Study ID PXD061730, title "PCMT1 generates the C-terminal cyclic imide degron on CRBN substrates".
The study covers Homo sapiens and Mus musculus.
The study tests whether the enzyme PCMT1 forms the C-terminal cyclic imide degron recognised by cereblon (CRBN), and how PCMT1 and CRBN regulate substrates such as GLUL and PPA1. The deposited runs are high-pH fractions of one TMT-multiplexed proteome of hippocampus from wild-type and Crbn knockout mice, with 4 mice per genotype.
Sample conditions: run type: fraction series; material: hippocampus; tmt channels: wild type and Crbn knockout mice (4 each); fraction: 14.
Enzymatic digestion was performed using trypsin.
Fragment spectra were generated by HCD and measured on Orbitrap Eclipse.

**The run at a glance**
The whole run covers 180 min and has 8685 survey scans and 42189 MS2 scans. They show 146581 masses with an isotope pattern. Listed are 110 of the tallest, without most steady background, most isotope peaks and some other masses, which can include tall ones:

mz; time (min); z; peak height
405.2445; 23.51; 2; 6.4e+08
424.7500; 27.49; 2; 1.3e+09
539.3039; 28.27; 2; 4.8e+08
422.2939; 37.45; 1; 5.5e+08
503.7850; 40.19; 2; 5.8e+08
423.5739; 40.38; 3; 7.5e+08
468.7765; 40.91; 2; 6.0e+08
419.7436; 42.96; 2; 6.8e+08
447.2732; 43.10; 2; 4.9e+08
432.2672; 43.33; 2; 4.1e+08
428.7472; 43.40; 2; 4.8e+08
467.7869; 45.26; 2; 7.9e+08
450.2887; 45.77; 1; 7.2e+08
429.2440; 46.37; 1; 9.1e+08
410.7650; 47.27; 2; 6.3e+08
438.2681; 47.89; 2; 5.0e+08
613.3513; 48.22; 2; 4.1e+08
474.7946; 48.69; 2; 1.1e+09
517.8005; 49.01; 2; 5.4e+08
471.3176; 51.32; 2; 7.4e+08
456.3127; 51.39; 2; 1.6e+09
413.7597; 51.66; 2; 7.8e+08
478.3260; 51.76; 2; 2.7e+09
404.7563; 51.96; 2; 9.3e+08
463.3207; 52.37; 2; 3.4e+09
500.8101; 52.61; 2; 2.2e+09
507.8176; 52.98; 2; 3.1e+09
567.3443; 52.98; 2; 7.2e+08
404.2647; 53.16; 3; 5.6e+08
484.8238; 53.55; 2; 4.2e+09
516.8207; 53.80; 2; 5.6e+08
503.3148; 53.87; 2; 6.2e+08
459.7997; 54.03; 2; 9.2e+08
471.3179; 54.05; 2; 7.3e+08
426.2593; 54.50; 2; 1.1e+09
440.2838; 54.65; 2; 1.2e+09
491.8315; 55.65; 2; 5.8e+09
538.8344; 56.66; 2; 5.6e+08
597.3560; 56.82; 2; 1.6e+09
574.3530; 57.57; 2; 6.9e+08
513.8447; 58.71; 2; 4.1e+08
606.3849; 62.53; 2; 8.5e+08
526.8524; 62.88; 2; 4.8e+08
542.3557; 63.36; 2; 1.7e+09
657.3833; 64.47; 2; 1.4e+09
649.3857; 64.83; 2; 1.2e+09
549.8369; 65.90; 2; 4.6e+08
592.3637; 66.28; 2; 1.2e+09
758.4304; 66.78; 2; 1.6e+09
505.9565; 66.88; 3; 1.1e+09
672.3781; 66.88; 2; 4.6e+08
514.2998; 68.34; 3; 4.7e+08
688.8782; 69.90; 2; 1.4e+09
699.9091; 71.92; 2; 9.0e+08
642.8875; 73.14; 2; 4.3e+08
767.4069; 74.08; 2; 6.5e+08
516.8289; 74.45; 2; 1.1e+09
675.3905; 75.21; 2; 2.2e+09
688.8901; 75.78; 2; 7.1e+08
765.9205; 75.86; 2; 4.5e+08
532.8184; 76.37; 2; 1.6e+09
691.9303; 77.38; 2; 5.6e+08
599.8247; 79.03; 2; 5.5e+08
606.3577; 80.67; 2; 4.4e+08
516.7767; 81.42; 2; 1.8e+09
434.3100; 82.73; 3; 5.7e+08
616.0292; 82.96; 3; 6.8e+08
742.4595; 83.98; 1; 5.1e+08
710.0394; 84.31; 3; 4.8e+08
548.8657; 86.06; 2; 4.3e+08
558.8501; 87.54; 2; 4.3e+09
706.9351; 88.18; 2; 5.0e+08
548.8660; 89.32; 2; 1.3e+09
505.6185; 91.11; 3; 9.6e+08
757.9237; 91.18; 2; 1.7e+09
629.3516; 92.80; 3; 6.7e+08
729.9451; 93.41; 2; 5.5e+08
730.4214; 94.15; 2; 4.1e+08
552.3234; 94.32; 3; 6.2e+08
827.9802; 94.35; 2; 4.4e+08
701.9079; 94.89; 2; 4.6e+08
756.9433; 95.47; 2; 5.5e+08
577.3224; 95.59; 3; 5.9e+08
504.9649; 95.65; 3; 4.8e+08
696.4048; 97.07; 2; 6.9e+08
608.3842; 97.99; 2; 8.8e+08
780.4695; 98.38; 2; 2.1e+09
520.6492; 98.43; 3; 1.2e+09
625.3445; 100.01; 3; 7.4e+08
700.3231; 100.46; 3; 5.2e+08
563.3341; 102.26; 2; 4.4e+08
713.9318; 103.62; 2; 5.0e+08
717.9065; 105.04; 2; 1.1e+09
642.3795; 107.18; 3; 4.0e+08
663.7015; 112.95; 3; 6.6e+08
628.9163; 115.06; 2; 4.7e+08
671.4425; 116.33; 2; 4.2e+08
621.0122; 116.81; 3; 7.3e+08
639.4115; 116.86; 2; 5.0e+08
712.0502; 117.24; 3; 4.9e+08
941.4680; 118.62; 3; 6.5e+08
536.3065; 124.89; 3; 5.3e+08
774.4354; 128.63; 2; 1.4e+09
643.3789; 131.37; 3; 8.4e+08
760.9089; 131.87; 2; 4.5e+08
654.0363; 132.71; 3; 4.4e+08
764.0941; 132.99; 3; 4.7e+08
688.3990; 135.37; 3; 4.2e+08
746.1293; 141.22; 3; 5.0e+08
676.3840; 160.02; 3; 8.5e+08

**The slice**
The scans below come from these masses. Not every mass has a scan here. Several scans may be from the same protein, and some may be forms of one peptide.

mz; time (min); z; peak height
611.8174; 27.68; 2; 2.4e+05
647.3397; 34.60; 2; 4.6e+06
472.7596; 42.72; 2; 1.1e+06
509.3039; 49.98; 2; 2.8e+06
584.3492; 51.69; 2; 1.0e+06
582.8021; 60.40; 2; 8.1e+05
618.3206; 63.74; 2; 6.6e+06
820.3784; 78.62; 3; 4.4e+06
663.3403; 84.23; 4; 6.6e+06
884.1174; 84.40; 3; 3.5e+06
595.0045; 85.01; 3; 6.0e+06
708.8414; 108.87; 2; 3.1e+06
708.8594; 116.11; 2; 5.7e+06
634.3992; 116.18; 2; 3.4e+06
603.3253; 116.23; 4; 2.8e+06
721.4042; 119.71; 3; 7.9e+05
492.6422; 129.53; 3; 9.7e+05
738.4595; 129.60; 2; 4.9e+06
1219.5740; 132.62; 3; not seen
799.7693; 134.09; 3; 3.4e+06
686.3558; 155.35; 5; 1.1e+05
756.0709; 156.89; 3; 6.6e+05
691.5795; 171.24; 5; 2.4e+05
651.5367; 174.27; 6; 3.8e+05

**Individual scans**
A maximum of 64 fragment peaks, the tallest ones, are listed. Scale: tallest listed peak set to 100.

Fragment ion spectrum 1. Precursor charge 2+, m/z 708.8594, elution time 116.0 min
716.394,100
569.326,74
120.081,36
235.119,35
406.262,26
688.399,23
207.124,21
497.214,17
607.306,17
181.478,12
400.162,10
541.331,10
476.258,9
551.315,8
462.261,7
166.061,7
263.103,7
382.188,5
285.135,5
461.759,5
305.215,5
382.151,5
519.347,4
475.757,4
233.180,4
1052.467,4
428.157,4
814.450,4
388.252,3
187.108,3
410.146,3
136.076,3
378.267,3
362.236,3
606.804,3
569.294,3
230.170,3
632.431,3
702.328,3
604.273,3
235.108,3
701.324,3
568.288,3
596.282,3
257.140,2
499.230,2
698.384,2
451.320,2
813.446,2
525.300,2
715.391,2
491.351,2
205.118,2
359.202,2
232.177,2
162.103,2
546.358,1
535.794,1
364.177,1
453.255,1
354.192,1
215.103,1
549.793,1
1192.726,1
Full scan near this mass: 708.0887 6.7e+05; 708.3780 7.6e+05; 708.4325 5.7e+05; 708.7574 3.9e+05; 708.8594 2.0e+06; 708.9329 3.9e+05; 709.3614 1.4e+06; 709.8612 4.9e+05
Labelled peaks: 205.118 -> y2 | 604.273 -> y5 | 701.324 -> y6 | 406.262 -> b1 | 569.326 -> b2 | 716.394 -> b3 | 813.446 -> b4 | 475.757 -> b5 2+ | 606.804 -> b7 2+ | 187.108 -> y2-H2O | 551.315 -> b2-H2O | 698.384 -> b3-H2O | 378.267 -> a1 | 541.331 -> a2 | 688.399 -> a3 | 207.124 -> internal-PH-CO | 215.103 -> internal-DV | 235.108 -> internal-FD-CO | 235.119 -> internal-PH | 257.140 -> internal-HF-CO | 263.103 -> internal-FD | 285.135 -> internal-HF | 382.188 -> internal-FPH | 400.162 -> internal-HFD | 497.214 -> internal-PHFD | 499.230 -> internal-HFDV | 596.282 -> internal-PHFDV | 120.081 -> Imm-F | 136.076 -> Imm-Y | 305.215 -> tag ion
Top candidate: (+304.21)-TYFPHFDVS
Match probability: 98%
Not ruled out: none in contention
From: Alpha globin 1 (Hba-a1, Q91VB8)

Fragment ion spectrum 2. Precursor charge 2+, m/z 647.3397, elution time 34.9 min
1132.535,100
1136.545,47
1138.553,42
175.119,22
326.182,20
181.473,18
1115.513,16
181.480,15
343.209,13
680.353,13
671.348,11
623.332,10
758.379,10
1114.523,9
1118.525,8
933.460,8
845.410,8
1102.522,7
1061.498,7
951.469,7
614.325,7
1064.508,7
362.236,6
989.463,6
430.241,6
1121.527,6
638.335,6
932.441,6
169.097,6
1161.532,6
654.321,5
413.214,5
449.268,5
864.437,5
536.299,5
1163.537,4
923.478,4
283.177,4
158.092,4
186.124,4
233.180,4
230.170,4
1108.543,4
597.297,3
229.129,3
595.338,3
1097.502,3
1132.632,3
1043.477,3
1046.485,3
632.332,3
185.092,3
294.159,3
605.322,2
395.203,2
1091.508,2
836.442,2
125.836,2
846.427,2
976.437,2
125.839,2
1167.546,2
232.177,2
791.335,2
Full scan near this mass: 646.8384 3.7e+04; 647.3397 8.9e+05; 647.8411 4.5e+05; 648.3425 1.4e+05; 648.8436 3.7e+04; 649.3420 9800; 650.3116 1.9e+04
Labelled peaks: 175.119 -> y1 | 343.209 -> y3 | 430.241 -> y4 | 614.325 -> y6 | 671.348 -> y7 | 758.379 -> y8 | 845.410 -> y9 | 932.441 -> y10 | 362.236 -> b1 | 449.268 -> b2 | 536.299 -> b3 | 623.332 -> b4 | 680.353 -> b5 | 864.437 -> b7 | 951.469 -> b8 | 158.092 -> y1-NH3 | 229.129 -> y2-NH3 | 326.182 -> y3-NH3 | 413.214 -> y4-NH3 | 597.297 -> y6-NH3 | 654.321 -> y7-NH3 | 605.322 -> b4-H2O | 846.427 -> b7-H2O | 933.460 -> b8-H2O | 595.338 -> a4 | 836.442 -> a7 | 923.478 -> a8 | 638.335 -> parent-H2O 2+
Top candidate: (+304.21)-GSSSGPSSPAR
Match probability: 99%
Not ruled out: none in contention
From: Microtubule-associated tumor suppressor candidate 2 homolog (Mtus2, Q3UHD3)

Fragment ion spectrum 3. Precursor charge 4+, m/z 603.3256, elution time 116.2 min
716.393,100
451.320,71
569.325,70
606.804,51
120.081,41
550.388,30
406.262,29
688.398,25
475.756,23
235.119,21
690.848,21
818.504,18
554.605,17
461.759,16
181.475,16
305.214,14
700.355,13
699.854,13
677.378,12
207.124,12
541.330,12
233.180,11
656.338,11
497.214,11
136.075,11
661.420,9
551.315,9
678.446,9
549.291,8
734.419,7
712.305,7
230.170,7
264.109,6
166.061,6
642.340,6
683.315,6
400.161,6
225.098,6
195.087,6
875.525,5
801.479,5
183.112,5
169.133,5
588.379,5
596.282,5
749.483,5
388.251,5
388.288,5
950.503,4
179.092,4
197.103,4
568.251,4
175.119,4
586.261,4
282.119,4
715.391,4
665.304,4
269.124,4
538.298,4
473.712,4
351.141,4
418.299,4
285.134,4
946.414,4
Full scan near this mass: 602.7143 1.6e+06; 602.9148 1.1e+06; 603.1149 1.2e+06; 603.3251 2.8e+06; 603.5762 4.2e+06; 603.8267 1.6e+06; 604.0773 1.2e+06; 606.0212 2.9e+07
Against scan 1, this peptide measures about 993.57 Da heavier. Shared peaks include that scan's b1, b2, b3, b5 2+ and b7 2+.
Labelled peaks: 451.320 -> y1 | 550.388 -> y2 | 678.446 -> y3 | 749.483 -> y4 | 818.504 -> y5 | 875.525 -> y6 | 406.262 -> b1 | 569.325 -> b2 | 716.393 -> b3 | 950.503 -> b5 | 475.756 -> b5 2+ | 549.291 -> b6 2+ | 606.804 -> b7 2+ | 656.338 -> b8 2+ | 699.854 -> b9 2+ | 554.605 -> b12 3+ | 661.420 -> y3-NH3 | 801.479 -> y5-NH3 | 551.315 -> b2-H2O | 690.848 -> b9-H2O 2+ | 541.330 -> a2 | 688.398 -> a3 | 195.087 -> internal-HG | 197.103 -> internal-SH-CO | 207.124 -> internal-PH-CO | 225.098 -> internal-SH | 235.119 -> internal-PH | 264.109 -> internal-HGS(-18.01) | 269.124 -> internal-S(-18.01)AQ | 282.119 -> internal-SHG | 285.134 -> internal-HF | 351.141 -> internal-SHGS(-18.01) | 400.161 -> internal-HFD | 497.214 -> internal-PHFD | 596.282 -> internal-PHFDV | 683.315 -> internal-PHFDVS | 120.081 -> Imm-F | 136.075 -> Imm-Y | 305.214 -> tag ion | 700.355 -> b9 2+ isotope
Top candidate: (+304.21)-TYFPHFDVSHGS(-18.01)AQVK(+304.21)
Match probability: 90%
Not ruled out: none in contention
From: Alpha globin 1 (Hba-a1, Q91VB8)

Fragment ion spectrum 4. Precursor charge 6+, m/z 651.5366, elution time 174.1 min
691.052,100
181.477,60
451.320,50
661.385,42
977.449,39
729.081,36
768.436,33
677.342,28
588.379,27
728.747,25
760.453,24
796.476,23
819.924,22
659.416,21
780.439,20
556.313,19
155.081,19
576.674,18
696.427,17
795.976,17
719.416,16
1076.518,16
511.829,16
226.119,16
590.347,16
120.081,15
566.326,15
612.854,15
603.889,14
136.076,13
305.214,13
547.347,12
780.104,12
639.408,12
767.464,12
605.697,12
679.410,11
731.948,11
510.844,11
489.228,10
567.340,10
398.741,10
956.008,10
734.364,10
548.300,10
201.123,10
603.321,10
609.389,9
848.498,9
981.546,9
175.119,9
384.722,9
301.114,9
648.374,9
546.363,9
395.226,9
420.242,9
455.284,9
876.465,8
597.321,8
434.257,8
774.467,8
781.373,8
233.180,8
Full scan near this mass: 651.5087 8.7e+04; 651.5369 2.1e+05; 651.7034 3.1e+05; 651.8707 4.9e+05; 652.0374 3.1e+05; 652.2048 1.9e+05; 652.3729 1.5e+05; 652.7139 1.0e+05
Labelled peaks: 451.320 -> y1 | 588.379 -> y2 | 659.416 -> y3 | 796.476 -> y4 | 398.741 -> y4 2+ | 455.284 -> y5 2+ | 556.313 -> y7 2+ | 612.854 -> y8 2+ | 648.374 -> y9 2+ | 876.465 -> y23 3+ | 511.829 -> b4 2+ | 547.347 -> b5 2+ | 603.889 -> b6 2+ | 639.408 -> b7 2+ | 696.427 -> b8 2+ | 731.948 -> b9 2+ | 767.464 -> b10 2+ | 795.976 -> b11 2+ | 576.674 -> b12 3+ | 691.052 -> b15 3+ | 728.747 -> b16 3+ | 780.104 -> b18 3+ | 155.081 -> internal-PG | 201.123 -> internal-LS | 226.119 -> internal-PGA | 305.214 -> tag ion | 729.081 -> b16 3+ isotope | 780.439 -> b18 3+ isotope
Top candidate: (+304.21)-K(+304.21)VADALANAAGHLDDLPGALSALSDLHAHK(+304.21)
Match probability: 99%
Not ruled out: none in contention
From: Alpha globin 1 (Hba-a1, Q91VB8)

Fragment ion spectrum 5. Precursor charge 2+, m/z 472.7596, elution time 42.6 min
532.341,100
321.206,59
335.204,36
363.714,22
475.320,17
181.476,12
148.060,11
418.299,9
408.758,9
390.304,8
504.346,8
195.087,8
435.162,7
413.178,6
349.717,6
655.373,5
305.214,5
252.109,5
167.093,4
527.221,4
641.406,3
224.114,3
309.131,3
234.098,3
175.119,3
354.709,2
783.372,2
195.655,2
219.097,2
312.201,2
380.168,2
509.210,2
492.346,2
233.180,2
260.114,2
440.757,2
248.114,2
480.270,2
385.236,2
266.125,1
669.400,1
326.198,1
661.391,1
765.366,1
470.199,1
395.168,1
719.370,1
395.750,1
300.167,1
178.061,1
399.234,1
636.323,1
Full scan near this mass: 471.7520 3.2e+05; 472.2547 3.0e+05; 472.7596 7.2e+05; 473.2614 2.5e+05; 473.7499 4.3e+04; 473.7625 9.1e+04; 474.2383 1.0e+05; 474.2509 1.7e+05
Labelled peaks: 148.060 -> y1 | 219.097 -> y2 | 413.178 -> y4 | 470.199 -> y5 | 527.221 -> y6 | 418.299 -> b1 | 475.320 -> b2 | 532.341 -> b3 | 669.400 -> b4 | 335.204 -> b4 2+ | 363.714 -> b5 2+ | 399.234 -> b6 2+ | 395.168 -> y4-H2O | 509.210 -> y6-H2O | 326.198 -> b4-H2O 2+ | 354.709 -> b5-H2O 2+ | 390.304 -> a1 | 504.346 -> a3 | 641.406 -> a4 | 167.093 -> internal-GH-CO | 195.087 -> internal-GH | 252.109 -> internal-GGH | 266.125 -> internal-HGA | 309.131 -> internal-GGHG | 305.214 -> tag ion
Top candidate: (+304.21)-IGGHGAE
Match probability: 98%
Not ruled out: none in contention
From: Alpha globin 1 (Hba-a1, Q91VB8)

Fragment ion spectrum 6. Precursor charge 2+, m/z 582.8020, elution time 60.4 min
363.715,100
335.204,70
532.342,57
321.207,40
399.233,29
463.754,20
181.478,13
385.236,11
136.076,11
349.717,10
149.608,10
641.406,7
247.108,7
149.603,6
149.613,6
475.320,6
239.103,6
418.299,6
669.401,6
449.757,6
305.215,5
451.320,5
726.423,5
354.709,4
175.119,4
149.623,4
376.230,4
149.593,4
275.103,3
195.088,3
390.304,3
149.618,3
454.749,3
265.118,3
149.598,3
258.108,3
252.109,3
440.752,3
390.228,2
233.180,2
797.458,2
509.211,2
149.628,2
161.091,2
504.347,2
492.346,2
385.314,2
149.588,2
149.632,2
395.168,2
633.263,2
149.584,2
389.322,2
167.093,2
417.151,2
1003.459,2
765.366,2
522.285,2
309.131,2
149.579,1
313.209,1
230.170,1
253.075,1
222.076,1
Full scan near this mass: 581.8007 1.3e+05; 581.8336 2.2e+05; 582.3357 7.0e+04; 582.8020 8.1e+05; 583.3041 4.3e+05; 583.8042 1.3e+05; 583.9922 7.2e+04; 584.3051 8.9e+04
Compared with scan 5, this peptide measures about 220.08 Da heavier. Recurring here: scan 5's b1, b2, b3, b4, b4 2+, b5 2+ and b6 2+. Shifted by that mass: scan 5's y4 to 633.263 (y6 here).
Labelled peaks: 239.103 -> y2 | 633.263 -> y6 | 418.299 -> b1 | 475.320 -> b2 | 532.342 -> b3 | 669.401 -> b4 | 335.204 -> b4 2+ | 726.423 -> b5 | 363.715 -> b5 2+ | 797.458 -> b6 | 399.233 -> b6 2+ | 463.754 -> b7 2+ | 354.709 -> b5-H2O 2+ | 390.228 -> b6-H2O 2+ | 454.749 -> b7-H2O 2+ | 390.304 -> a1 | 504.347 -> a3 | 641.406 -> a4 | 167.093 -> internal-GH-CO | 195.088 -> internal-GH | 252.109 -> internal-GGH | 258.108 -> internal-GAE | 309.131 -> internal-GGHG | 395.168 -> internal-HGAE | 136.076 -> Imm-Y | 305.215 -> tag ion
Top candidate: (+304.21)-IGGHGAEYG
Match probability: 99%
Not ruled out: none in contention
From: Alpha globin 1 (Hba-a1, Q91VB8)

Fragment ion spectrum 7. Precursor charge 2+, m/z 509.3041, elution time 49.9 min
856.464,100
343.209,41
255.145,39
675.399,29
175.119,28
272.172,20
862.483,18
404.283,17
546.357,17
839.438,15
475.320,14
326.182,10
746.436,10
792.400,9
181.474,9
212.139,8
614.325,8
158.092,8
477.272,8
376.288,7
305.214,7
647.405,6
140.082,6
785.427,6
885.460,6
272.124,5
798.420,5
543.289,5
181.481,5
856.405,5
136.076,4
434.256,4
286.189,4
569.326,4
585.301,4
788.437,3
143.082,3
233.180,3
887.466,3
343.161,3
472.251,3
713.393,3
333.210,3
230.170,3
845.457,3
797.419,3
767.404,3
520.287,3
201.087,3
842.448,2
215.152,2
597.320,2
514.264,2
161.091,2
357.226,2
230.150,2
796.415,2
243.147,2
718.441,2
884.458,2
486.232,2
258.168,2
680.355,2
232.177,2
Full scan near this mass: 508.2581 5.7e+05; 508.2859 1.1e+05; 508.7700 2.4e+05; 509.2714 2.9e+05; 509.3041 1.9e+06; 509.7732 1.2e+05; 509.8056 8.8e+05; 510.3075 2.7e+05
Labelled peaks: 175.119 -> y1 | 272.172 -> y2 | 343.209 -> y3 | 472.251 -> y4 | 543.289 -> y5 | 614.325 -> y6 | 404.283 -> b1 | 475.320 -> b2 | 546.357 -> b3 | 675.399 -> b4 | 746.436 -> b5 | 158.092 -> y1-NH3 | 255.145 -> y2-NH3 | 326.182 -> y3-NH3 | 376.288 -> a1 | 647.405 -> a4 | 718.441 -> a5 | 143.082 -> internal-AA | 201.087 -> internal-AE | 272.124 -> internal-AAE | 343.161 -> internal-AAEA | 305.214 -> tag ion
Top candidate: (+304.21)-VAAEAPR
Match probability: 99%
Not ruled out: none in contention
From: DENN domain-containing protein 11 (Dennd11, Q3UHG7)

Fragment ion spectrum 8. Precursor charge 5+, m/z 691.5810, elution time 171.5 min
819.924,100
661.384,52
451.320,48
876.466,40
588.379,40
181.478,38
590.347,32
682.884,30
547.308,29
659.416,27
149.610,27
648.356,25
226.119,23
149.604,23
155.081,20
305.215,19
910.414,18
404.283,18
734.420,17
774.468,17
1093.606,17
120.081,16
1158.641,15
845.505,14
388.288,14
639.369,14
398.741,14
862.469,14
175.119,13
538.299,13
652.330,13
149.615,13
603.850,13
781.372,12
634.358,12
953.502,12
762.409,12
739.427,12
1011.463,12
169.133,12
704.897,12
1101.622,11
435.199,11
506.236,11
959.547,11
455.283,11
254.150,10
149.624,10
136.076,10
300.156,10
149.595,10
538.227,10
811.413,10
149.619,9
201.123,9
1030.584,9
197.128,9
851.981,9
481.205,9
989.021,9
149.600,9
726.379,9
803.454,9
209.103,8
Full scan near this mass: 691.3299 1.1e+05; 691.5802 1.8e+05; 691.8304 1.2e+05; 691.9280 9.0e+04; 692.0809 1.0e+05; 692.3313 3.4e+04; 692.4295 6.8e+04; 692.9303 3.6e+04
Labelled peaks: 451.320 -> y1 | 588.379 -> y2 | 659.416 -> y3 | 398.741 -> y4 2+ | 455.283 -> y5 2+ | 1093.606 -> y7 | 547.308 -> y7 2+ | 603.850 -> y8 2+ | 639.369 -> y9 2+ | 682.884 -> y10 2+ | 739.427 -> y11 2+ | 803.454 -> y13 2+ | 851.981 -> y14 2+ | 404.283 -> b1 | 590.347 -> b3 | 661.384 -> b4 | 774.468 -> b5 | 845.505 -> b6 | 959.547 -> b7 | 1030.584 -> b8 | 1101.622 -> b9 | 1158.641 -> b10 | 648.356 -> b11 2+ | 704.897 -> b12 2+ | 762.409 -> b13 2+ | 819.924 -> b14 2+ | 876.466 -> b15 2+ | 953.502 -> b17 2+ | 989.021 -> b18 2+ | 538.299 -> y7-H2O 2+ | 811.413 -> b14-NH3 2+ | 155.081 -> internal-PG | 201.123 -> internal-LS | 209.103 -> internal-HA | 226.119 -> internal-PGA | 254.150 -> internal-ALS(-18.01) | 300.156 -> internal-DAL | 435.199 -> internal-S(-18.01)DLH | 481.205 -> internal-HLDD | 305.215 -> tag ion
Top candidate: (+304.21)-VADALANAAGHLDDLPGALSALS(-18.01)DLHAHK(+304.21)
Match probability: 50%
Not ruled out: (+304.21)-VADALANAAGHLDDLPGALSALSD(-18.01)LHAHK(+304.21) (prob. 40%)
From: Alpha globin 1 (Hba-a1, Q91VB8)

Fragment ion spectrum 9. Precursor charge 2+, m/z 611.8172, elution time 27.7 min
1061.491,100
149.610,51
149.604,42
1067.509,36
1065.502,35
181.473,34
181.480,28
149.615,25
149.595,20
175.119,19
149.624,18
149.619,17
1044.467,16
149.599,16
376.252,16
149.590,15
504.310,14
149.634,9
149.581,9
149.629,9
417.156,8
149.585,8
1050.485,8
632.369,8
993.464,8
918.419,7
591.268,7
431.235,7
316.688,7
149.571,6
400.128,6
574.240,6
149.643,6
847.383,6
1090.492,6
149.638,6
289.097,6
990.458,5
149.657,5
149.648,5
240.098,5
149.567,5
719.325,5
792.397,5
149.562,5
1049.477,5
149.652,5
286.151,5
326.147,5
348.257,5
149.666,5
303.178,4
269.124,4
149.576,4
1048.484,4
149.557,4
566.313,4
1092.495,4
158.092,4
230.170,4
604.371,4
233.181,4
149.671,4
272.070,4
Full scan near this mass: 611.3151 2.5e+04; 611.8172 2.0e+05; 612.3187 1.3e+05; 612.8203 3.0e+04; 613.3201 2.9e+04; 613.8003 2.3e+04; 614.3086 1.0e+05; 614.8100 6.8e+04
Labelled peaks: 175.119 -> y1 | 303.178 -> y2 | 431.235 -> y3 | 591.268 -> y4 | 719.325 -> y5 | 847.383 -> y6 | 376.252 -> b1 | 504.310 -> b2 | 632.369 -> b3 | 792.397 -> b4 | 158.092 -> y1-NH3 | 286.151 -> y2-NH3 | 574.240 -> y4-NH3 | 348.257 -> a1 | 604.371 -> a3
Top candidate: (+304.21)-AQQC(+57.02)QQR
Match probability: 90%
Not ruled out: none in contention
From: A disintegrin and metalloproteinase with thrombospondin motifs 3 (ADAMTS3, O15072, Homo sapiens)

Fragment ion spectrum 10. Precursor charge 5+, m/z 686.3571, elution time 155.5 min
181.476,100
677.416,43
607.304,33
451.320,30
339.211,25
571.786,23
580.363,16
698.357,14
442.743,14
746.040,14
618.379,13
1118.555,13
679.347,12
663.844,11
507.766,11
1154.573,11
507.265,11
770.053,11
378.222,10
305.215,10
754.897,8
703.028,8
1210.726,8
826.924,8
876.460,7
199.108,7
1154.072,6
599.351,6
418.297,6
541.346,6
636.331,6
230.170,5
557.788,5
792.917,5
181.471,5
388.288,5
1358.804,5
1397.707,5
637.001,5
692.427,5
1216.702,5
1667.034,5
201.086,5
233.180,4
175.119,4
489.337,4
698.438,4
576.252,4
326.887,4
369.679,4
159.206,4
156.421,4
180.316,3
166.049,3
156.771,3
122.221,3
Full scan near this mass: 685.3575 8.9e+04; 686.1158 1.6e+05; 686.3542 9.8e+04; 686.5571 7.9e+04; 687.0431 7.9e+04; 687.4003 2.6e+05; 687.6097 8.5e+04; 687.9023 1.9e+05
Labelled peaks: 451.320 -> y1 | 580.363 -> y2 | 677.416 -> y3 | 339.211 -> y3 2+ | 489.337 -> b2 | 618.379 -> b3 | 378.222 -> b4 2+ | 442.743 -> b5 2+ | 507.265 -> b6 2+ | 571.786 -> b7 2+ | 607.304 -> b8 2+ | 663.844 -> b9 2+ | 636.331 -> b15 3+ | 679.347 -> b16 3+ | 703.028 -> b17 3+ | 1118.555 -> b18 2+ | 746.040 -> b18 3+ | 1154.072 -> b19 2+ | 698.357 -> b10-H2O 2+ | 754.897 -> b11-H2O 2+ | 826.924 -> b13-H2O 2+ | 876.460 -> b14-H2O 2+ | 201.086 -> internal-EA | 305.215 -> tag ion | 507.766 -> b6 2+ isotope | 1154.573 -> b19 2+ isotope
Top candidate: (+304.21)-ALEHEEEALSLGSVHEAEAMLAEPEK(+304.21)
Match probability: 98%
Not ruled out: none in contention
From: GPI-anchor transamidase component PIGS (Pigs, Q6PD26)

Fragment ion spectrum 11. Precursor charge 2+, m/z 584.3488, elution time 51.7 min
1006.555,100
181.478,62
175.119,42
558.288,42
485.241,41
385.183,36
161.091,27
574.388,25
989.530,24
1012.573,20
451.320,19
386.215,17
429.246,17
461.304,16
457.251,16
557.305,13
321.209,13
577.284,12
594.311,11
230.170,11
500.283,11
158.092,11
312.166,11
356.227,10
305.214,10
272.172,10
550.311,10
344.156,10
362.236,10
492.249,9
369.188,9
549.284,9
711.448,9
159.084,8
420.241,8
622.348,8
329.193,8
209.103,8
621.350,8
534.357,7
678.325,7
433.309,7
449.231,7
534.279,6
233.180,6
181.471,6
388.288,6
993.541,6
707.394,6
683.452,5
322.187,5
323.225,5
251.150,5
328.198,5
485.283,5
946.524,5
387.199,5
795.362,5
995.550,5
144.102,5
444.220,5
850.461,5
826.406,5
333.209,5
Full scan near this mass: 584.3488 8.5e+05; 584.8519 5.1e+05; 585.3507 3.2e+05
Labelled peaks: 175.119 -> y1 | 329.193 -> y3 | 386.215 -> y4 | 457.251 -> y5 | 594.311 -> y6 | 707.394 -> y7 | 362.236 -> b1 | 461.304 -> b2 | 574.388 -> b3 | 711.448 -> b4 | 356.227 -> b4 2+ | 158.092 -> y1-NH3 | 312.166 -> y3-NH3 | 369.188 -> y4-NH3 | 577.284 -> y6-NH3 | 433.309 -> a2 | 683.452 -> a4 | 322.187 -> internal-LHA | 305.214 -> tag ion
Top candidate: (+304.21)-GVLHAGPGR
Match probability: 99%
Not ruled out: none in contention
From: DENN domain-containing protein 11 (Dennd11, Q3UHG7)

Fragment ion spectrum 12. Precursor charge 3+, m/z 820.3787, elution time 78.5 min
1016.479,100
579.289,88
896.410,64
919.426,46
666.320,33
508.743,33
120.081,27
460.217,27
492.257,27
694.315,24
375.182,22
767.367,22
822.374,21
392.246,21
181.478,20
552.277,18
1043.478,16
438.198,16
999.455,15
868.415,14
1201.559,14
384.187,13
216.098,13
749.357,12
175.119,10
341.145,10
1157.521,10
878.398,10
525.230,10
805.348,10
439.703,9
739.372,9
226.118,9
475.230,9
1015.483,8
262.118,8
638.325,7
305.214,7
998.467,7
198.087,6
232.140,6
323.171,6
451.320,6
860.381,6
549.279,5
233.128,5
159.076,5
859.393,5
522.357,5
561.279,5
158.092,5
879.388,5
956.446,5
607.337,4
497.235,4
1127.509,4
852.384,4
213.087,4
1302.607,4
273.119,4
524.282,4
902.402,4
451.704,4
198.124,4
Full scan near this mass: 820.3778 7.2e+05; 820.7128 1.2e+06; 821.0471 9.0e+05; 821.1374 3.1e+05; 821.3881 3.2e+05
Labelled peaks: 175.119 -> y1 | 232.140 -> y2 | 492.257 -> y4 | 579.289 -> y5 | 694.315 -> y6 | 822.374 -> y7 | 919.426 -> y8 | 460.217 -> y8 2+ | 1016.479 -> y9 | 508.743 -> y9 2+ | 1201.559 -> y11 | 1302.607 -> y12 | 392.246 -> b1 | 552.277 -> b2 | 666.320 -> b3 | 767.367 -> b4 | 896.410 -> b5 | 1043.478 -> b6 | 1157.521 -> b7 | 158.092 -> y1-NH3 | 475.230 -> y4-NH3 | 561.279 -> y5-H2O | 805.348 -> y7-NH3 | 902.402 -> y8-NH3 | 451.704 -> y8-NH3 2+ | 998.467 -> y9-H2O | 999.455 -> y9-NH3 | 1127.509 -> y10-NH3 | 749.357 -> b4-H2O | 878.398 -> b5-H2O | 879.388 -> b5-NH3 | 524.282 -> a2 | 638.325 -> a3 | 739.372 -> a4 | 868.415 -> a5 | 1015.483 -> a6 | 159.076 -> internal-TG | 198.087 -> internal-NT-H2O | 198.124 -> internal-QP-CO | 216.098 -> internal-NT | 226.118 -> internal-QP | 262.118 -> internal-FN | 273.119 -> internal-NTG | 323.171 -> internal-QPP | 341.145 -> internal-PQD | 384.187 -> internal-TGQP | 438.198 -> internal-PPQD | 525.230 -> internal-PPQDS | 120.081 -> Imm-F | 305.214 -> tag ion
Top candidate: (+304.21)-SC(+57.02)NTEFNTGQPPQDSPYGR
Match probability: 99%
Not ruled out: none in contention
From: Phytanoyl-CoA hydroxylase-interacting protein (Phyhip, Q8K0S0)

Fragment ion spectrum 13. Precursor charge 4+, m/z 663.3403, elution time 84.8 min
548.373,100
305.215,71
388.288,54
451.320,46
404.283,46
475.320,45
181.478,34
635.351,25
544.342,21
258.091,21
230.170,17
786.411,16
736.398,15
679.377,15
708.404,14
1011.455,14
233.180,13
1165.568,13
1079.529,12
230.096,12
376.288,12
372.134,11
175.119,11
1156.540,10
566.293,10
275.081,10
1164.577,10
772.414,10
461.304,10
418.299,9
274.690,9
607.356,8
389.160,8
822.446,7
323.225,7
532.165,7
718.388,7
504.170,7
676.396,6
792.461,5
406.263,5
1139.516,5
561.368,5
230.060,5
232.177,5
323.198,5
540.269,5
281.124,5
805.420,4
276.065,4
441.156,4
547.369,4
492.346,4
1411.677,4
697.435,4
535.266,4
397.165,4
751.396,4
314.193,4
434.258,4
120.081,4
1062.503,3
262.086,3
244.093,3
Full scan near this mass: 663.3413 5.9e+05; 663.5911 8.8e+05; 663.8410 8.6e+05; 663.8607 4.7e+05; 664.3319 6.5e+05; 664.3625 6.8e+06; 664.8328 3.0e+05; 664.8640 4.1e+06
Labelled peaks: 451.320 -> y1 | 548.373 -> y2 | 274.690 -> y2 2+ | 708.404 -> y3 | 822.446 -> y4 | 1079.529 -> y6 | 540.269 -> y6 2+ | 404.283 -> b1 | 475.320 -> b2 | 635.351 -> b3 | 736.398 -> b4 | 1011.455 -> b6 | 1139.516 -> b7 | 786.411 -> b8 2+ | 805.420 -> y4-NH3 | 1062.503 -> y6-NH3 | 718.388 -> b4-H2O | 376.288 -> a1 | 607.356 -> a3 | 230.096 -> internal-PC(+57.02)-CO | 244.093 -> internal-DQ | 258.091 -> internal-PC(+57.02) | 262.086 -> internal-C(+57.02)T | 275.081 -> internal-C(+57.02)N | 276.065 -> internal-C(+57.02)D | 372.134 -> internal-PC(+57.02)N | 532.165 -> internal-PC(+57.02)NC(+57.02) | 561.368 -> internal-QK(+304.21) | 676.396 -> internal-DQK(+304.21) | 305.215 -> tag ion
Top candidate: (+304.21)-VAC(+57.02)TC(+57.02)DQK(+304.21)PC(+57.02)NC(+57.02)PK(+304.21)
Match probability: 99%
Not ruled out: none in contention
From: Glutamate decarboxylase 2 (Gad2, P48320)

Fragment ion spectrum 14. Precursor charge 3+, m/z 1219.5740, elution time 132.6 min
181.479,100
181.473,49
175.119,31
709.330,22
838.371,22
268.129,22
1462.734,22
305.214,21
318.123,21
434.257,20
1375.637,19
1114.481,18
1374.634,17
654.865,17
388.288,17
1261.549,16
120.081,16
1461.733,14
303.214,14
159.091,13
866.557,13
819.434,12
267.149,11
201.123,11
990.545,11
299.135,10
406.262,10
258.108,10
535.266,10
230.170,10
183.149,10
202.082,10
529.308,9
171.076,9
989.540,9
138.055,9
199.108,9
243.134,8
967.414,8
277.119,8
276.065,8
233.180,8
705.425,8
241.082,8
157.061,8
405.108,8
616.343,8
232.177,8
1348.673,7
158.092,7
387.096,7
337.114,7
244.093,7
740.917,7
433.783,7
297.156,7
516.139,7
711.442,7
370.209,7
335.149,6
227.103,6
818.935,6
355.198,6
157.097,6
Labelled peaks: 175.119 -> y1 | 335.149 -> y2 | 535.266 -> y4 | 709.330 -> y6 | 838.371 -> y7 | 967.414 -> y8 | 1114.481 -> y9 | 1261.549 -> y10 | 1374.634 -> y11 | 434.257 -> b1 | 866.557 -> b2 | 433.783 -> b2 2+ | 654.865 -> b6 2+ | 818.935 -> b9 2+ | 158.092 -> y1-NH3 | 318.123 -> y2-NH3 | 406.262 -> a1 | 387.096 -> internal-EC(+57.02)D-H2O | 405.108 -> internal-EC(+57.02)D | 120.081 -> Imm-F | 305.214 -> tag ion | 819.434 -> b9 2+ isotope | 1375.637 -> y11 isotope
Top candidate: (+304.21)-EK(+304.21)PAC(+57.02)NAQELEEC(+57.02)DIFFEESSSLC(+57.02)R
Match probability: 99%
Not ruled out: none in contention
From: NudC domain-containing protein 1 (Nudcd1, Q6PIP5)

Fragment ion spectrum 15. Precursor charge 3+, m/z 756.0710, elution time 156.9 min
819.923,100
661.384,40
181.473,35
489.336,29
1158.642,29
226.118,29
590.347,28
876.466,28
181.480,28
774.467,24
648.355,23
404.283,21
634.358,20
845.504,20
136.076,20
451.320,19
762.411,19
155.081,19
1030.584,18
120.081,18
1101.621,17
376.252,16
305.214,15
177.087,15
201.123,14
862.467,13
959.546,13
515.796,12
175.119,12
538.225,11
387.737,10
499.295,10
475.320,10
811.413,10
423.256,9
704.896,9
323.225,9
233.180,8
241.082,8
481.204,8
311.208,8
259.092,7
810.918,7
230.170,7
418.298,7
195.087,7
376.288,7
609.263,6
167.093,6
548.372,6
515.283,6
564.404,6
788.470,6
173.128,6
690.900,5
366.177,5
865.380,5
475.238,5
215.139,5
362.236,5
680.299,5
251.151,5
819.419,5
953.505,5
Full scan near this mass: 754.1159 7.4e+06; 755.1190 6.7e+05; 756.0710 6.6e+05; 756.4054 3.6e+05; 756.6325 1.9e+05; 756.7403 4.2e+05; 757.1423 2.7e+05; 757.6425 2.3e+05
Labelled peaks: 177.087 -> y2 | 515.283 -> y6 | 404.283 -> b1 | 475.320 -> b2 | 590.347 -> b3 | 661.384 -> b4 | 774.467 -> b5 | 845.504 -> b6 | 959.546 -> b7 | 1030.584 -> b8 | 1101.621 -> b9 | 1158.642 -> b10 | 648.355 -> b11 2+ | 704.896 -> b12 2+ | 762.411 -> b13 2+ | 819.923 -> b14 2+ | 876.466 -> b15 2+ | 953.505 -> b17 2+ | 810.918 -> b14-H2O 2+ | 811.413 -> b14-NH3 2+ | 376.288 -> a1 | 155.081 -> internal-PG | 167.093 -> internal-GH-CO | 173.128 -> internal-LS-CO | 195.087 -> internal-GH | 201.123 -> internal-LS | 226.118 -> internal-PGA | 251.151 -> internal-HL | 366.177 -> internal-HLD | 481.204 -> internal-HLDD | 305.214 -> tag ion
Top candidate: (+304.21)-VADALANAAGHLDDLPGALSA
Match probability: 99%
Not ruled out: none in contention
From: Alpha globin 1 (Hba-a1, Q91VB8)

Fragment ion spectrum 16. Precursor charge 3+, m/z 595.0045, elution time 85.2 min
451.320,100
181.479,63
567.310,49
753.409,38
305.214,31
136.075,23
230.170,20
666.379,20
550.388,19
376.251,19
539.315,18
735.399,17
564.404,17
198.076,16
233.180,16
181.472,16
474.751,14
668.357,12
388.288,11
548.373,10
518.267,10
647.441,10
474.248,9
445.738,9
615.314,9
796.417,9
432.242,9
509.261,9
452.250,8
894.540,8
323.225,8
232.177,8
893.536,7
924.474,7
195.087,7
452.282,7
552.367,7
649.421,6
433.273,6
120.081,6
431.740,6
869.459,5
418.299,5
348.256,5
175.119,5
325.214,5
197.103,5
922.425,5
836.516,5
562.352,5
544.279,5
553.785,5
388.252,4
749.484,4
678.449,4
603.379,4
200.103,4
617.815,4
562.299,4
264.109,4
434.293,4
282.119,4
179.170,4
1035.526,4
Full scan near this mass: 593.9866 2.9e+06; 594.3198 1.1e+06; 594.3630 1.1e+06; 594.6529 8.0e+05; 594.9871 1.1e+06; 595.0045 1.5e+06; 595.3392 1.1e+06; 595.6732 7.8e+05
Against scan 3, this peptide measures about 627.28 Da lighter. Shared peaks include scan 3's y1, y2, y3 and y4.
Labelled peaks: 451.320 -> y1 | 550.388 -> y2 | 678.449 -> y3 | 749.484 -> y4 | 836.516 -> y5 | 893.536 -> y6 | 452.282 -> b1 | 567.310 -> b2 | 666.379 -> b3 | 753.409 -> b4 | 445.738 -> b5 2+ | 474.248 -> b6 2+ | 434.293 -> y1-NH3 | 735.399 -> b4-H2O | 544.279 -> b8-H2O 2+ | 539.315 -> a2 | 195.087 -> internal-HG | 200.103 -> internal-AQ | 264.109 -> internal-SHG-H2O | 282.119 -> internal-SHG | 120.081 -> Imm-F | 305.214 -> tag ion | 894.540 -> y6 isotope
Top candidate: (+304.21)-FDVSHGSAQVK(+304.21)
Match probability: 99%
Not ruled out: none in contention
From: Alpha globin 1 (Hba-a1, Q91VB8)

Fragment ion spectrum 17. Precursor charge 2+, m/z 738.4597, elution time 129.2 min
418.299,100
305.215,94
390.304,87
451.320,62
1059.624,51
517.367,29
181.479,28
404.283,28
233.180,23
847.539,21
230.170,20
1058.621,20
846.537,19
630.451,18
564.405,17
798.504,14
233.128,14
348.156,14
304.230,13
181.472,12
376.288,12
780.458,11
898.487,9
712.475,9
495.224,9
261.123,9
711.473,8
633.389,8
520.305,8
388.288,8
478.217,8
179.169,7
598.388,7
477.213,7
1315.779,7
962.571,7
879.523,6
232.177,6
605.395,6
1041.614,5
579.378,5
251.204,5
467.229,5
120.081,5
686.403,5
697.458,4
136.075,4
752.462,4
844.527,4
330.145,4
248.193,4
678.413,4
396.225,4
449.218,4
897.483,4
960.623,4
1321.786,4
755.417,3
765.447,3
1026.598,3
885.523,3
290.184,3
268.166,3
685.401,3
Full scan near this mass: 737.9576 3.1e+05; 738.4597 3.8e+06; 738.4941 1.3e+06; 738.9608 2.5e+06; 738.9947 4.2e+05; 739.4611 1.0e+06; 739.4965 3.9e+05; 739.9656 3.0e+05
Labelled peaks: 451.320 -> y1 | 564.405 -> y2 | 711.473 -> y3 | 798.504 -> y4 | 1058.621 -> y6 | 418.299 -> b1 | 678.413 -> b3 | 765.447 -> b4 | 390.304 -> a1 | 330.145 -> internal-PYS-H2O | 348.156 -> internal-PYS | 495.224 -> internal-PYSF | 120.081 -> Imm-F | 136.075 -> Imm-Y | 305.215 -> tag ion
Top candidate: (+304.21)-IPYSFIK(+304.21)
Match probability: 98%
Not ruled out: none in contention
From: Palmitoyl-protein thioesterase ABHD10, mitochondrial (Abhd10, Q6PE15)
Another precursor seems to contribute: (+304.21)-TNLFVFK(+304.21) (2+), giving 520.305 -> b2 | 598.388 -> y2 | 633.389 -> b3 | 697.458 -> y3 | 780.458 -> b4 | 844.527 -> y4 | 879.523 -> b5 | 1026.598 -> b6

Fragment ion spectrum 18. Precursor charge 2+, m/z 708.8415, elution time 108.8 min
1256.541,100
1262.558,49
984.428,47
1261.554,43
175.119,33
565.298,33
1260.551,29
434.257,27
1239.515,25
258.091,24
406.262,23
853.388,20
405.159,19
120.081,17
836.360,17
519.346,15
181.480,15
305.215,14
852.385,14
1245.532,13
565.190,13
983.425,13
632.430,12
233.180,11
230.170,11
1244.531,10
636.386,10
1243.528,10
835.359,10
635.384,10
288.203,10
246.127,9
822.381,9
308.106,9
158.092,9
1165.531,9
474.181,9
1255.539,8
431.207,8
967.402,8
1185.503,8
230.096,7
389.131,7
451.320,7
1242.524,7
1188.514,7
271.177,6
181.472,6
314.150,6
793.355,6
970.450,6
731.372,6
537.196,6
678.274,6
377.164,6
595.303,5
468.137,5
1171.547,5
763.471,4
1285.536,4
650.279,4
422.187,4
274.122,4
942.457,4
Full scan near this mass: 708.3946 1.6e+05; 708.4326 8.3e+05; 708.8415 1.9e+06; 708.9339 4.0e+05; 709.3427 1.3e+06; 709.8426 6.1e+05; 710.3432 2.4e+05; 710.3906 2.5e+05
Labelled peaks: 175.119 -> y1 | 288.203 -> y2 | 595.303 -> y4 | 852.385 -> y6 | 983.425 -> y7 | 434.257 -> b1 | 565.298 -> b2 | 822.381 -> b4 | 158.092 -> y1-NH3 | 271.177 -> y2-NH3 | 431.207 -> y3-NH3 | 835.359 -> y6-NH3 | 406.262 -> a1 | 389.131 -> internal-MPC(+57.02) | 405.159 -> internal-PC(+57.02)F | 468.137 -> internal-C(+57.02)FC(+57.02) | 565.190 -> internal-PC(+57.02)FC(+57.02) | 678.274 -> internal-PC(+57.02)FC(+57.02)L | 120.081 -> Imm-F | 305.215 -> tag ion
Top candidate: (+304.21)-EMPC(+57.02)FC(+57.02)LR
Match probability: 99%
Not ruled out: none in contention
From: NudC domain-containing protein 1 (Nudcd1, Q6PIP5)

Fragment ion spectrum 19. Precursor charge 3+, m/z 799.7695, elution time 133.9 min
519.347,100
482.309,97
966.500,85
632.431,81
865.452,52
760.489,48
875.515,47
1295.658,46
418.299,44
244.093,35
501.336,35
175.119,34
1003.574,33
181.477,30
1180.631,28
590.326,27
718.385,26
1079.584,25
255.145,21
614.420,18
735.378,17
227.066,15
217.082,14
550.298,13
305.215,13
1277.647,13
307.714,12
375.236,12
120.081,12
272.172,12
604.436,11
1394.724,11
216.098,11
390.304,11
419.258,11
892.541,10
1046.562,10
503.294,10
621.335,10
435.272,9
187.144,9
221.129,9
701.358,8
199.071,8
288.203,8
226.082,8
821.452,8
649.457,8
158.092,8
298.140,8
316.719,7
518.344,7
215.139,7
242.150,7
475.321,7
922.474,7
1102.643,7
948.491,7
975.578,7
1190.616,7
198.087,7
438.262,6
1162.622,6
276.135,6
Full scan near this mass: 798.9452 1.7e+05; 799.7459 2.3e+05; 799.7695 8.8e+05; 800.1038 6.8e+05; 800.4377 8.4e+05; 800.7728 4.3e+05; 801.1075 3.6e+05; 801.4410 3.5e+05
Labelled peaks: 175.119 -> y1 | 288.203 -> y2 | 375.236 -> y3 | 503.294 -> y4 | 590.326 -> y5 | 718.385 -> y6 | 865.452 -> y7 | 966.500 -> y8 | 1079.584 -> y9 | 1180.631 -> y10 | 1295.658 -> y11 | 1394.724 -> y12 | 418.299 -> b1 | 519.347 -> b2 | 632.431 -> b3 | 760.489 -> b4 | 875.515 -> b5 | 1003.574 -> b6 | 1102.643 -> b7 | 158.092 -> y1-NH3 | 701.358 -> y6-NH3 | 948.491 -> y8-H2O | 1162.622 -> y10-H2O | 1277.647 -> y11-H2O | 501.336 -> b2-H2O | 614.420 -> b3-H2O | 390.304 -> a1 | 604.436 -> a3 | 975.578 -> a6 | 187.144 -> internal-TL-CO | 198.087 -> internal-QS-H2O | 199.071 -> internal-DT-H2O | 215.139 -> internal-TL | 216.098 -> internal-QS | 217.082 -> internal-DT | 242.150 -> internal-LQ | 244.093 -> internal-QD | 276.135 -> internal-FQ | 120.081 -> Imm-F | 305.215 -> tag ion
Top candidate: (+304.21)-LTLQDQVDTLTFQSQSLR
Match probability: 99%
Not ruled out: none in contention
From: Microtubule-associated tumor suppressor candidate 2 homolog (Mtus2, Q3UHD3)

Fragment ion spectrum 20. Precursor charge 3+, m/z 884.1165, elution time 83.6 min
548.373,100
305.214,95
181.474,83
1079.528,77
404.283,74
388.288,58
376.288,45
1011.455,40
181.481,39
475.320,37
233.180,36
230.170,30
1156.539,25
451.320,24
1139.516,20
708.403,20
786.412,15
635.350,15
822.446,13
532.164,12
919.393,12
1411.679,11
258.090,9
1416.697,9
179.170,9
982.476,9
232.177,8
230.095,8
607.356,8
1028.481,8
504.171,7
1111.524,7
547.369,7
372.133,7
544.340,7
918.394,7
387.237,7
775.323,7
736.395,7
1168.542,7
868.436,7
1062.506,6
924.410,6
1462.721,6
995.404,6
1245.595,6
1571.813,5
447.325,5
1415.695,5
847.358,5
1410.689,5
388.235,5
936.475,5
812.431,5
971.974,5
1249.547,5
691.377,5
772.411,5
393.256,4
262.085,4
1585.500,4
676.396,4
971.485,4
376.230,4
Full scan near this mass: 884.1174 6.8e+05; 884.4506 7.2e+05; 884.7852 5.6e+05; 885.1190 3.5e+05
The same neutral mass as scan 13, in a different charge state. The peaks in common include scan 13's b6, b7, b8 2+, y1, y2, y3, y4 and y6.
Labelled peaks: 451.320 -> y1 | 548.373 -> y2 | 708.403 -> y3 | 822.446 -> y4 | 982.476 -> y5 | 1079.528 -> y6 | 404.283 -> b1 | 475.320 -> b2 | 635.350 -> b3 | 736.395 -> b4 | 1011.455 -> b6 | 1139.516 -> b7 | 1571.813 -> b8 | 786.412 -> b8 2+ | 971.974 -> b11 2+ | 691.377 -> y3-NH3 | 1062.506 -> y6-NH3 | 376.288 -> a1 | 447.325 -> a2 | 607.356 -> a3 | 1111.524 -> a7 | 230.095 -> internal-PC(+57.02)-CO | 258.090 -> internal-PC(+57.02) | 262.085 -> internal-C(+57.02)T | 372.133 -> internal-PC(+57.02)N | 532.164 -> internal-PC(+57.02)NC(+57.02) | 676.396 -> internal-DQK(+304.21) | 305.214 -> tag ion
Top candidate: (+304.21)-VAC(+57.02)TC(+57.02)DQK(+304.21)PC(+57.02)NC(+57.02)PK(+304.21)
Match probability: 99%
Not ruled out: none in contention
From: Glutamate decarboxylase 2 (Gad2, P48320)

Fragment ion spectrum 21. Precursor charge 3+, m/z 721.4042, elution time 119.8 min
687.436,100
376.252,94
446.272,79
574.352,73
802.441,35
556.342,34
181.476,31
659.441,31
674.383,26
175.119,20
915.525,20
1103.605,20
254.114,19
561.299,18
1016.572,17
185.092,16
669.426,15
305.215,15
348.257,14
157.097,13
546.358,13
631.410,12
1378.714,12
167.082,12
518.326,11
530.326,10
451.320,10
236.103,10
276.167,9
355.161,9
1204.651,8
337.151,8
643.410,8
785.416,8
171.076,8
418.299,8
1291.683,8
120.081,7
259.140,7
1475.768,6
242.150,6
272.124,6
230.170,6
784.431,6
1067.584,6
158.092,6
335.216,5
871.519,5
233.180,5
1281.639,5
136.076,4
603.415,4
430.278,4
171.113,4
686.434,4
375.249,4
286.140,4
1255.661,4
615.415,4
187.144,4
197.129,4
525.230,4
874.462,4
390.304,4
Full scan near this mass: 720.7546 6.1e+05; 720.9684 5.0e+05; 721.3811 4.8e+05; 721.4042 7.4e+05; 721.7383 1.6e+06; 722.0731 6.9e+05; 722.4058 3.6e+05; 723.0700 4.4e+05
Labelled peaks: 175.119 -> y1 | 276.167 -> y2 | 446.272 -> y4 | 561.299 -> y5 | 674.383 -> y6 | 802.441 -> y7 | 915.525 -> y8 | 1016.572 -> y9 | 1103.605 -> y10 | 1204.651 -> y11 | 1291.683 -> y12 | 1378.714 -> y13 | 1475.768 -> y14 | 376.252 -> b1 | 574.352 -> b3 | 687.436 -> b4 | 871.519 -> b6 | 158.092 -> y1-NH3 | 259.140 -> y2-NH3 | 784.431 -> y7-H2O | 785.416 -> y7-NH3 | 556.342 -> b3-H2O | 669.426 -> b4-H2O | 348.257 -> a1 | 546.358 -> a3 | 659.441 -> a4 | 157.097 -> internal-PS-CO | 167.082 -> internal-PS-H2O | 171.113 -> internal-GL | 185.092 -> internal-PS | 242.150 -> internal-LQ | 254.114 -> internal-PSS-H2O | 272.124 -> internal-PSS | 286.140 -> internal-LDG | 305.215 -> tag ion
Top candidate: (+304.21)-APTLPSSTSTLQLDGLTR
Match probability: 99%
Not ruled out: none in contention
From: Mediator of RNA polymerase II transcription subunit 16 (Med16, Q6PGF3)

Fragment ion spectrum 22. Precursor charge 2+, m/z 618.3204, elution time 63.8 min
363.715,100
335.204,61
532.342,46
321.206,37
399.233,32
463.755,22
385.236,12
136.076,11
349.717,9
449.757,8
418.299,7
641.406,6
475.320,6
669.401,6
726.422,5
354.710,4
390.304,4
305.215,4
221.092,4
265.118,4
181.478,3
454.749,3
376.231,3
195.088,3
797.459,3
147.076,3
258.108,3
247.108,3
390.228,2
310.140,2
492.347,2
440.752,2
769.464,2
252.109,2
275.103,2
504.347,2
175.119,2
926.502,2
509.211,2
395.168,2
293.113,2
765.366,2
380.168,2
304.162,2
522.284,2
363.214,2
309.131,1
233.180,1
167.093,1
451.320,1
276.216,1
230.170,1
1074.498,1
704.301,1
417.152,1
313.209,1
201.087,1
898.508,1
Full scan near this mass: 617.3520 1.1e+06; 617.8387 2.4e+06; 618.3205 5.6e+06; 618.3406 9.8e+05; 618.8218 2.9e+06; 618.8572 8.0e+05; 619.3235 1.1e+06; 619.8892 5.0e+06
Compared with scan 6, this peptide measures about 71.04 Da heavier. Shared peaks include that scan's b2, b3, b4, b5, b5 2+, b6, b6 2+ and b7 2+. Moved by the same mass: that scan's y2 to 310.140 (y3 here), y6 to 704.301 (y7 here).
Labelled peaks: 147.076 -> y2 | 310.140 -> y3 | 704.301 -> y7 | 418.299 -> b1 | 475.320 -> b2 | 532.342 -> b3 | 669.401 -> b4 | 726.422 -> b5 | 363.715 -> b5 2+ | 797.459 -> b6 | 399.233 -> b6 2+ | 926.502 -> b7 | 463.755 -> b7 2+ | 354.710 -> b5-H2O 2+ | 390.228 -> b6-H2O 2+ | 454.749 -> b7-H2O 2+ | 390.304 -> a1 | 504.347 -> a3 | 641.406 -> a4 | 769.464 -> a6 | 898.508 -> a7 | 167.093 -> internal-GH-CO | 195.088 -> internal-GH | 201.087 -> internal-AE | 221.092 -> internal-YG | 252.109 -> internal-GGH | 258.108 -> internal-GAE | 265.118 -> internal-EY-CO | 275.103 -> internal-EY-H2O | 293.113 -> internal-EY | 309.131 -> internal-GGHG | 395.168 -> internal-HGAE | 136.076 -> Imm-Y | 305.215 -> tag ion
Top candidate: (+304.21)-IGGHGAEYGA
Match probability: 99%
Not ruled out: none in contention
From: Alpha globin 1 (Hba-a1, Q91VB8)

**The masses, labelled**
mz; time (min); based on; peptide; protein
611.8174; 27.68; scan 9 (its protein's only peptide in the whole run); (+304.21)-AQQC(+57.02)QQR; ADAMTS3 (rests on one peptide)
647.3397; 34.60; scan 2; (+304.21)-GSSSGPSSPAR; Mtus2
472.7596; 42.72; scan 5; (+304.21)-IGGHGAE; Hba-a1
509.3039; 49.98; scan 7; (+304.21)-VAAEAPR; Dennd11
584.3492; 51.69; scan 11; (+304.21)-GVLHAGPGR; Dennd11
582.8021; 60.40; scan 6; (+304.21)-IGGHGAEYG; Hba-a1
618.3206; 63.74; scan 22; (+304.21)-IGGHGAEYGA; Hba-a1
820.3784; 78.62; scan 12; (+304.21)-SC(+57.02)NTEFNTGQPPQDSPYGR; Phyhip
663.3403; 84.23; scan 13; (+304.21)-VAC(+57.02)TC(+57.02)DQK(+304.21)PC(+57.02)NC(+57.02)PK(+304.21); Gad2
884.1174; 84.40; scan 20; (+304.21)-VAC(+57.02)TC(+57.02)DQK(+304.21)PC(+57.02)NC(+57.02)PK(+304.21); Gad2
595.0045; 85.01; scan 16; (+304.21)-FDVSHGSAQVK(+304.21); Hba-a1
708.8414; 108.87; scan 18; (+304.21)-EMPC(+57.02)FC(+57.02)LR; Nudcd1
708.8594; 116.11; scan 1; (+304.21)-TYFPHFDVS; Hba-a1
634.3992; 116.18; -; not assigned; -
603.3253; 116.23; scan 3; (+304.21)-TYFPHFDVSHGS(-18.01)AQVK(+304.21); Hba-a1
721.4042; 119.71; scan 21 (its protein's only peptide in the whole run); (+304.21)-APTLPSSTSTLQLDGLTR; Med16 (rests on one peptide)
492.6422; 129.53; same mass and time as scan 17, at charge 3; (+304.21)-IPYSFIK(+304.21); Abhd10
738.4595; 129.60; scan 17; (+304.21)-IPYSFIK(+304.21); Abhd10
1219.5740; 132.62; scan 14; (+304.21)-EK(+304.21)PAC(+57.02)NAQELEEC(+57.02)DIFFEESSSLC(+57.02)R; Nudcd1
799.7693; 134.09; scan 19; (+304.21)-LTLQDQVDTLTFQSQSLR; Mtus2
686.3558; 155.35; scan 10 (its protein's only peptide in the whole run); (+304.21)-ALEHEEEALSLGSVHEAEAMLAEPEK(+304.21); Pigs (rests on one peptide)
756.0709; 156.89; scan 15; (+304.21)-VADALANAAGHLDDLPGALSA; Hba-a1
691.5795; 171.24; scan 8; (+304.21)-VADALANAAGHLDDLPGALSALS(-18.01)DLHAHK(+304.21) (site uncertain); Hba-a1
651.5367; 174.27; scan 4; (+304.21)-K(+304.21)VADALANAAGHLDDLPGALSALSDLHAHK(+304.21); Hba-a1

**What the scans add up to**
- Scans 1, 3, 4, 5, 6, 8, 15, 16 and 22: 9 peptides of Alpha globin 1 (Hba-a1, Q91VB8). These scans cover residues 18-27, 42-57 and 62-91 of its 142 residues.
- Scans 2 and 19: 2 peptides of Microtubule-associated tumor suppressor candidate 2 homolog (Mtus2, Q3UHD3). These scans cover residues 1174-1191 and 1337-1347 of its 1353 residues.
- Scans 7 and 11: 2 peptides of DENN domain-containing protein 11 (Dennd11, Q3UHG7). These scans cover residues 42-48 and 197-205 of its 455 residues.
- Scans 14 and 18: 2 peptides of NudC domain-containing protein 1 (Nudcd1, Q6PIP5). These scans cover residues 397-421 and 450-457 of its 582 residues.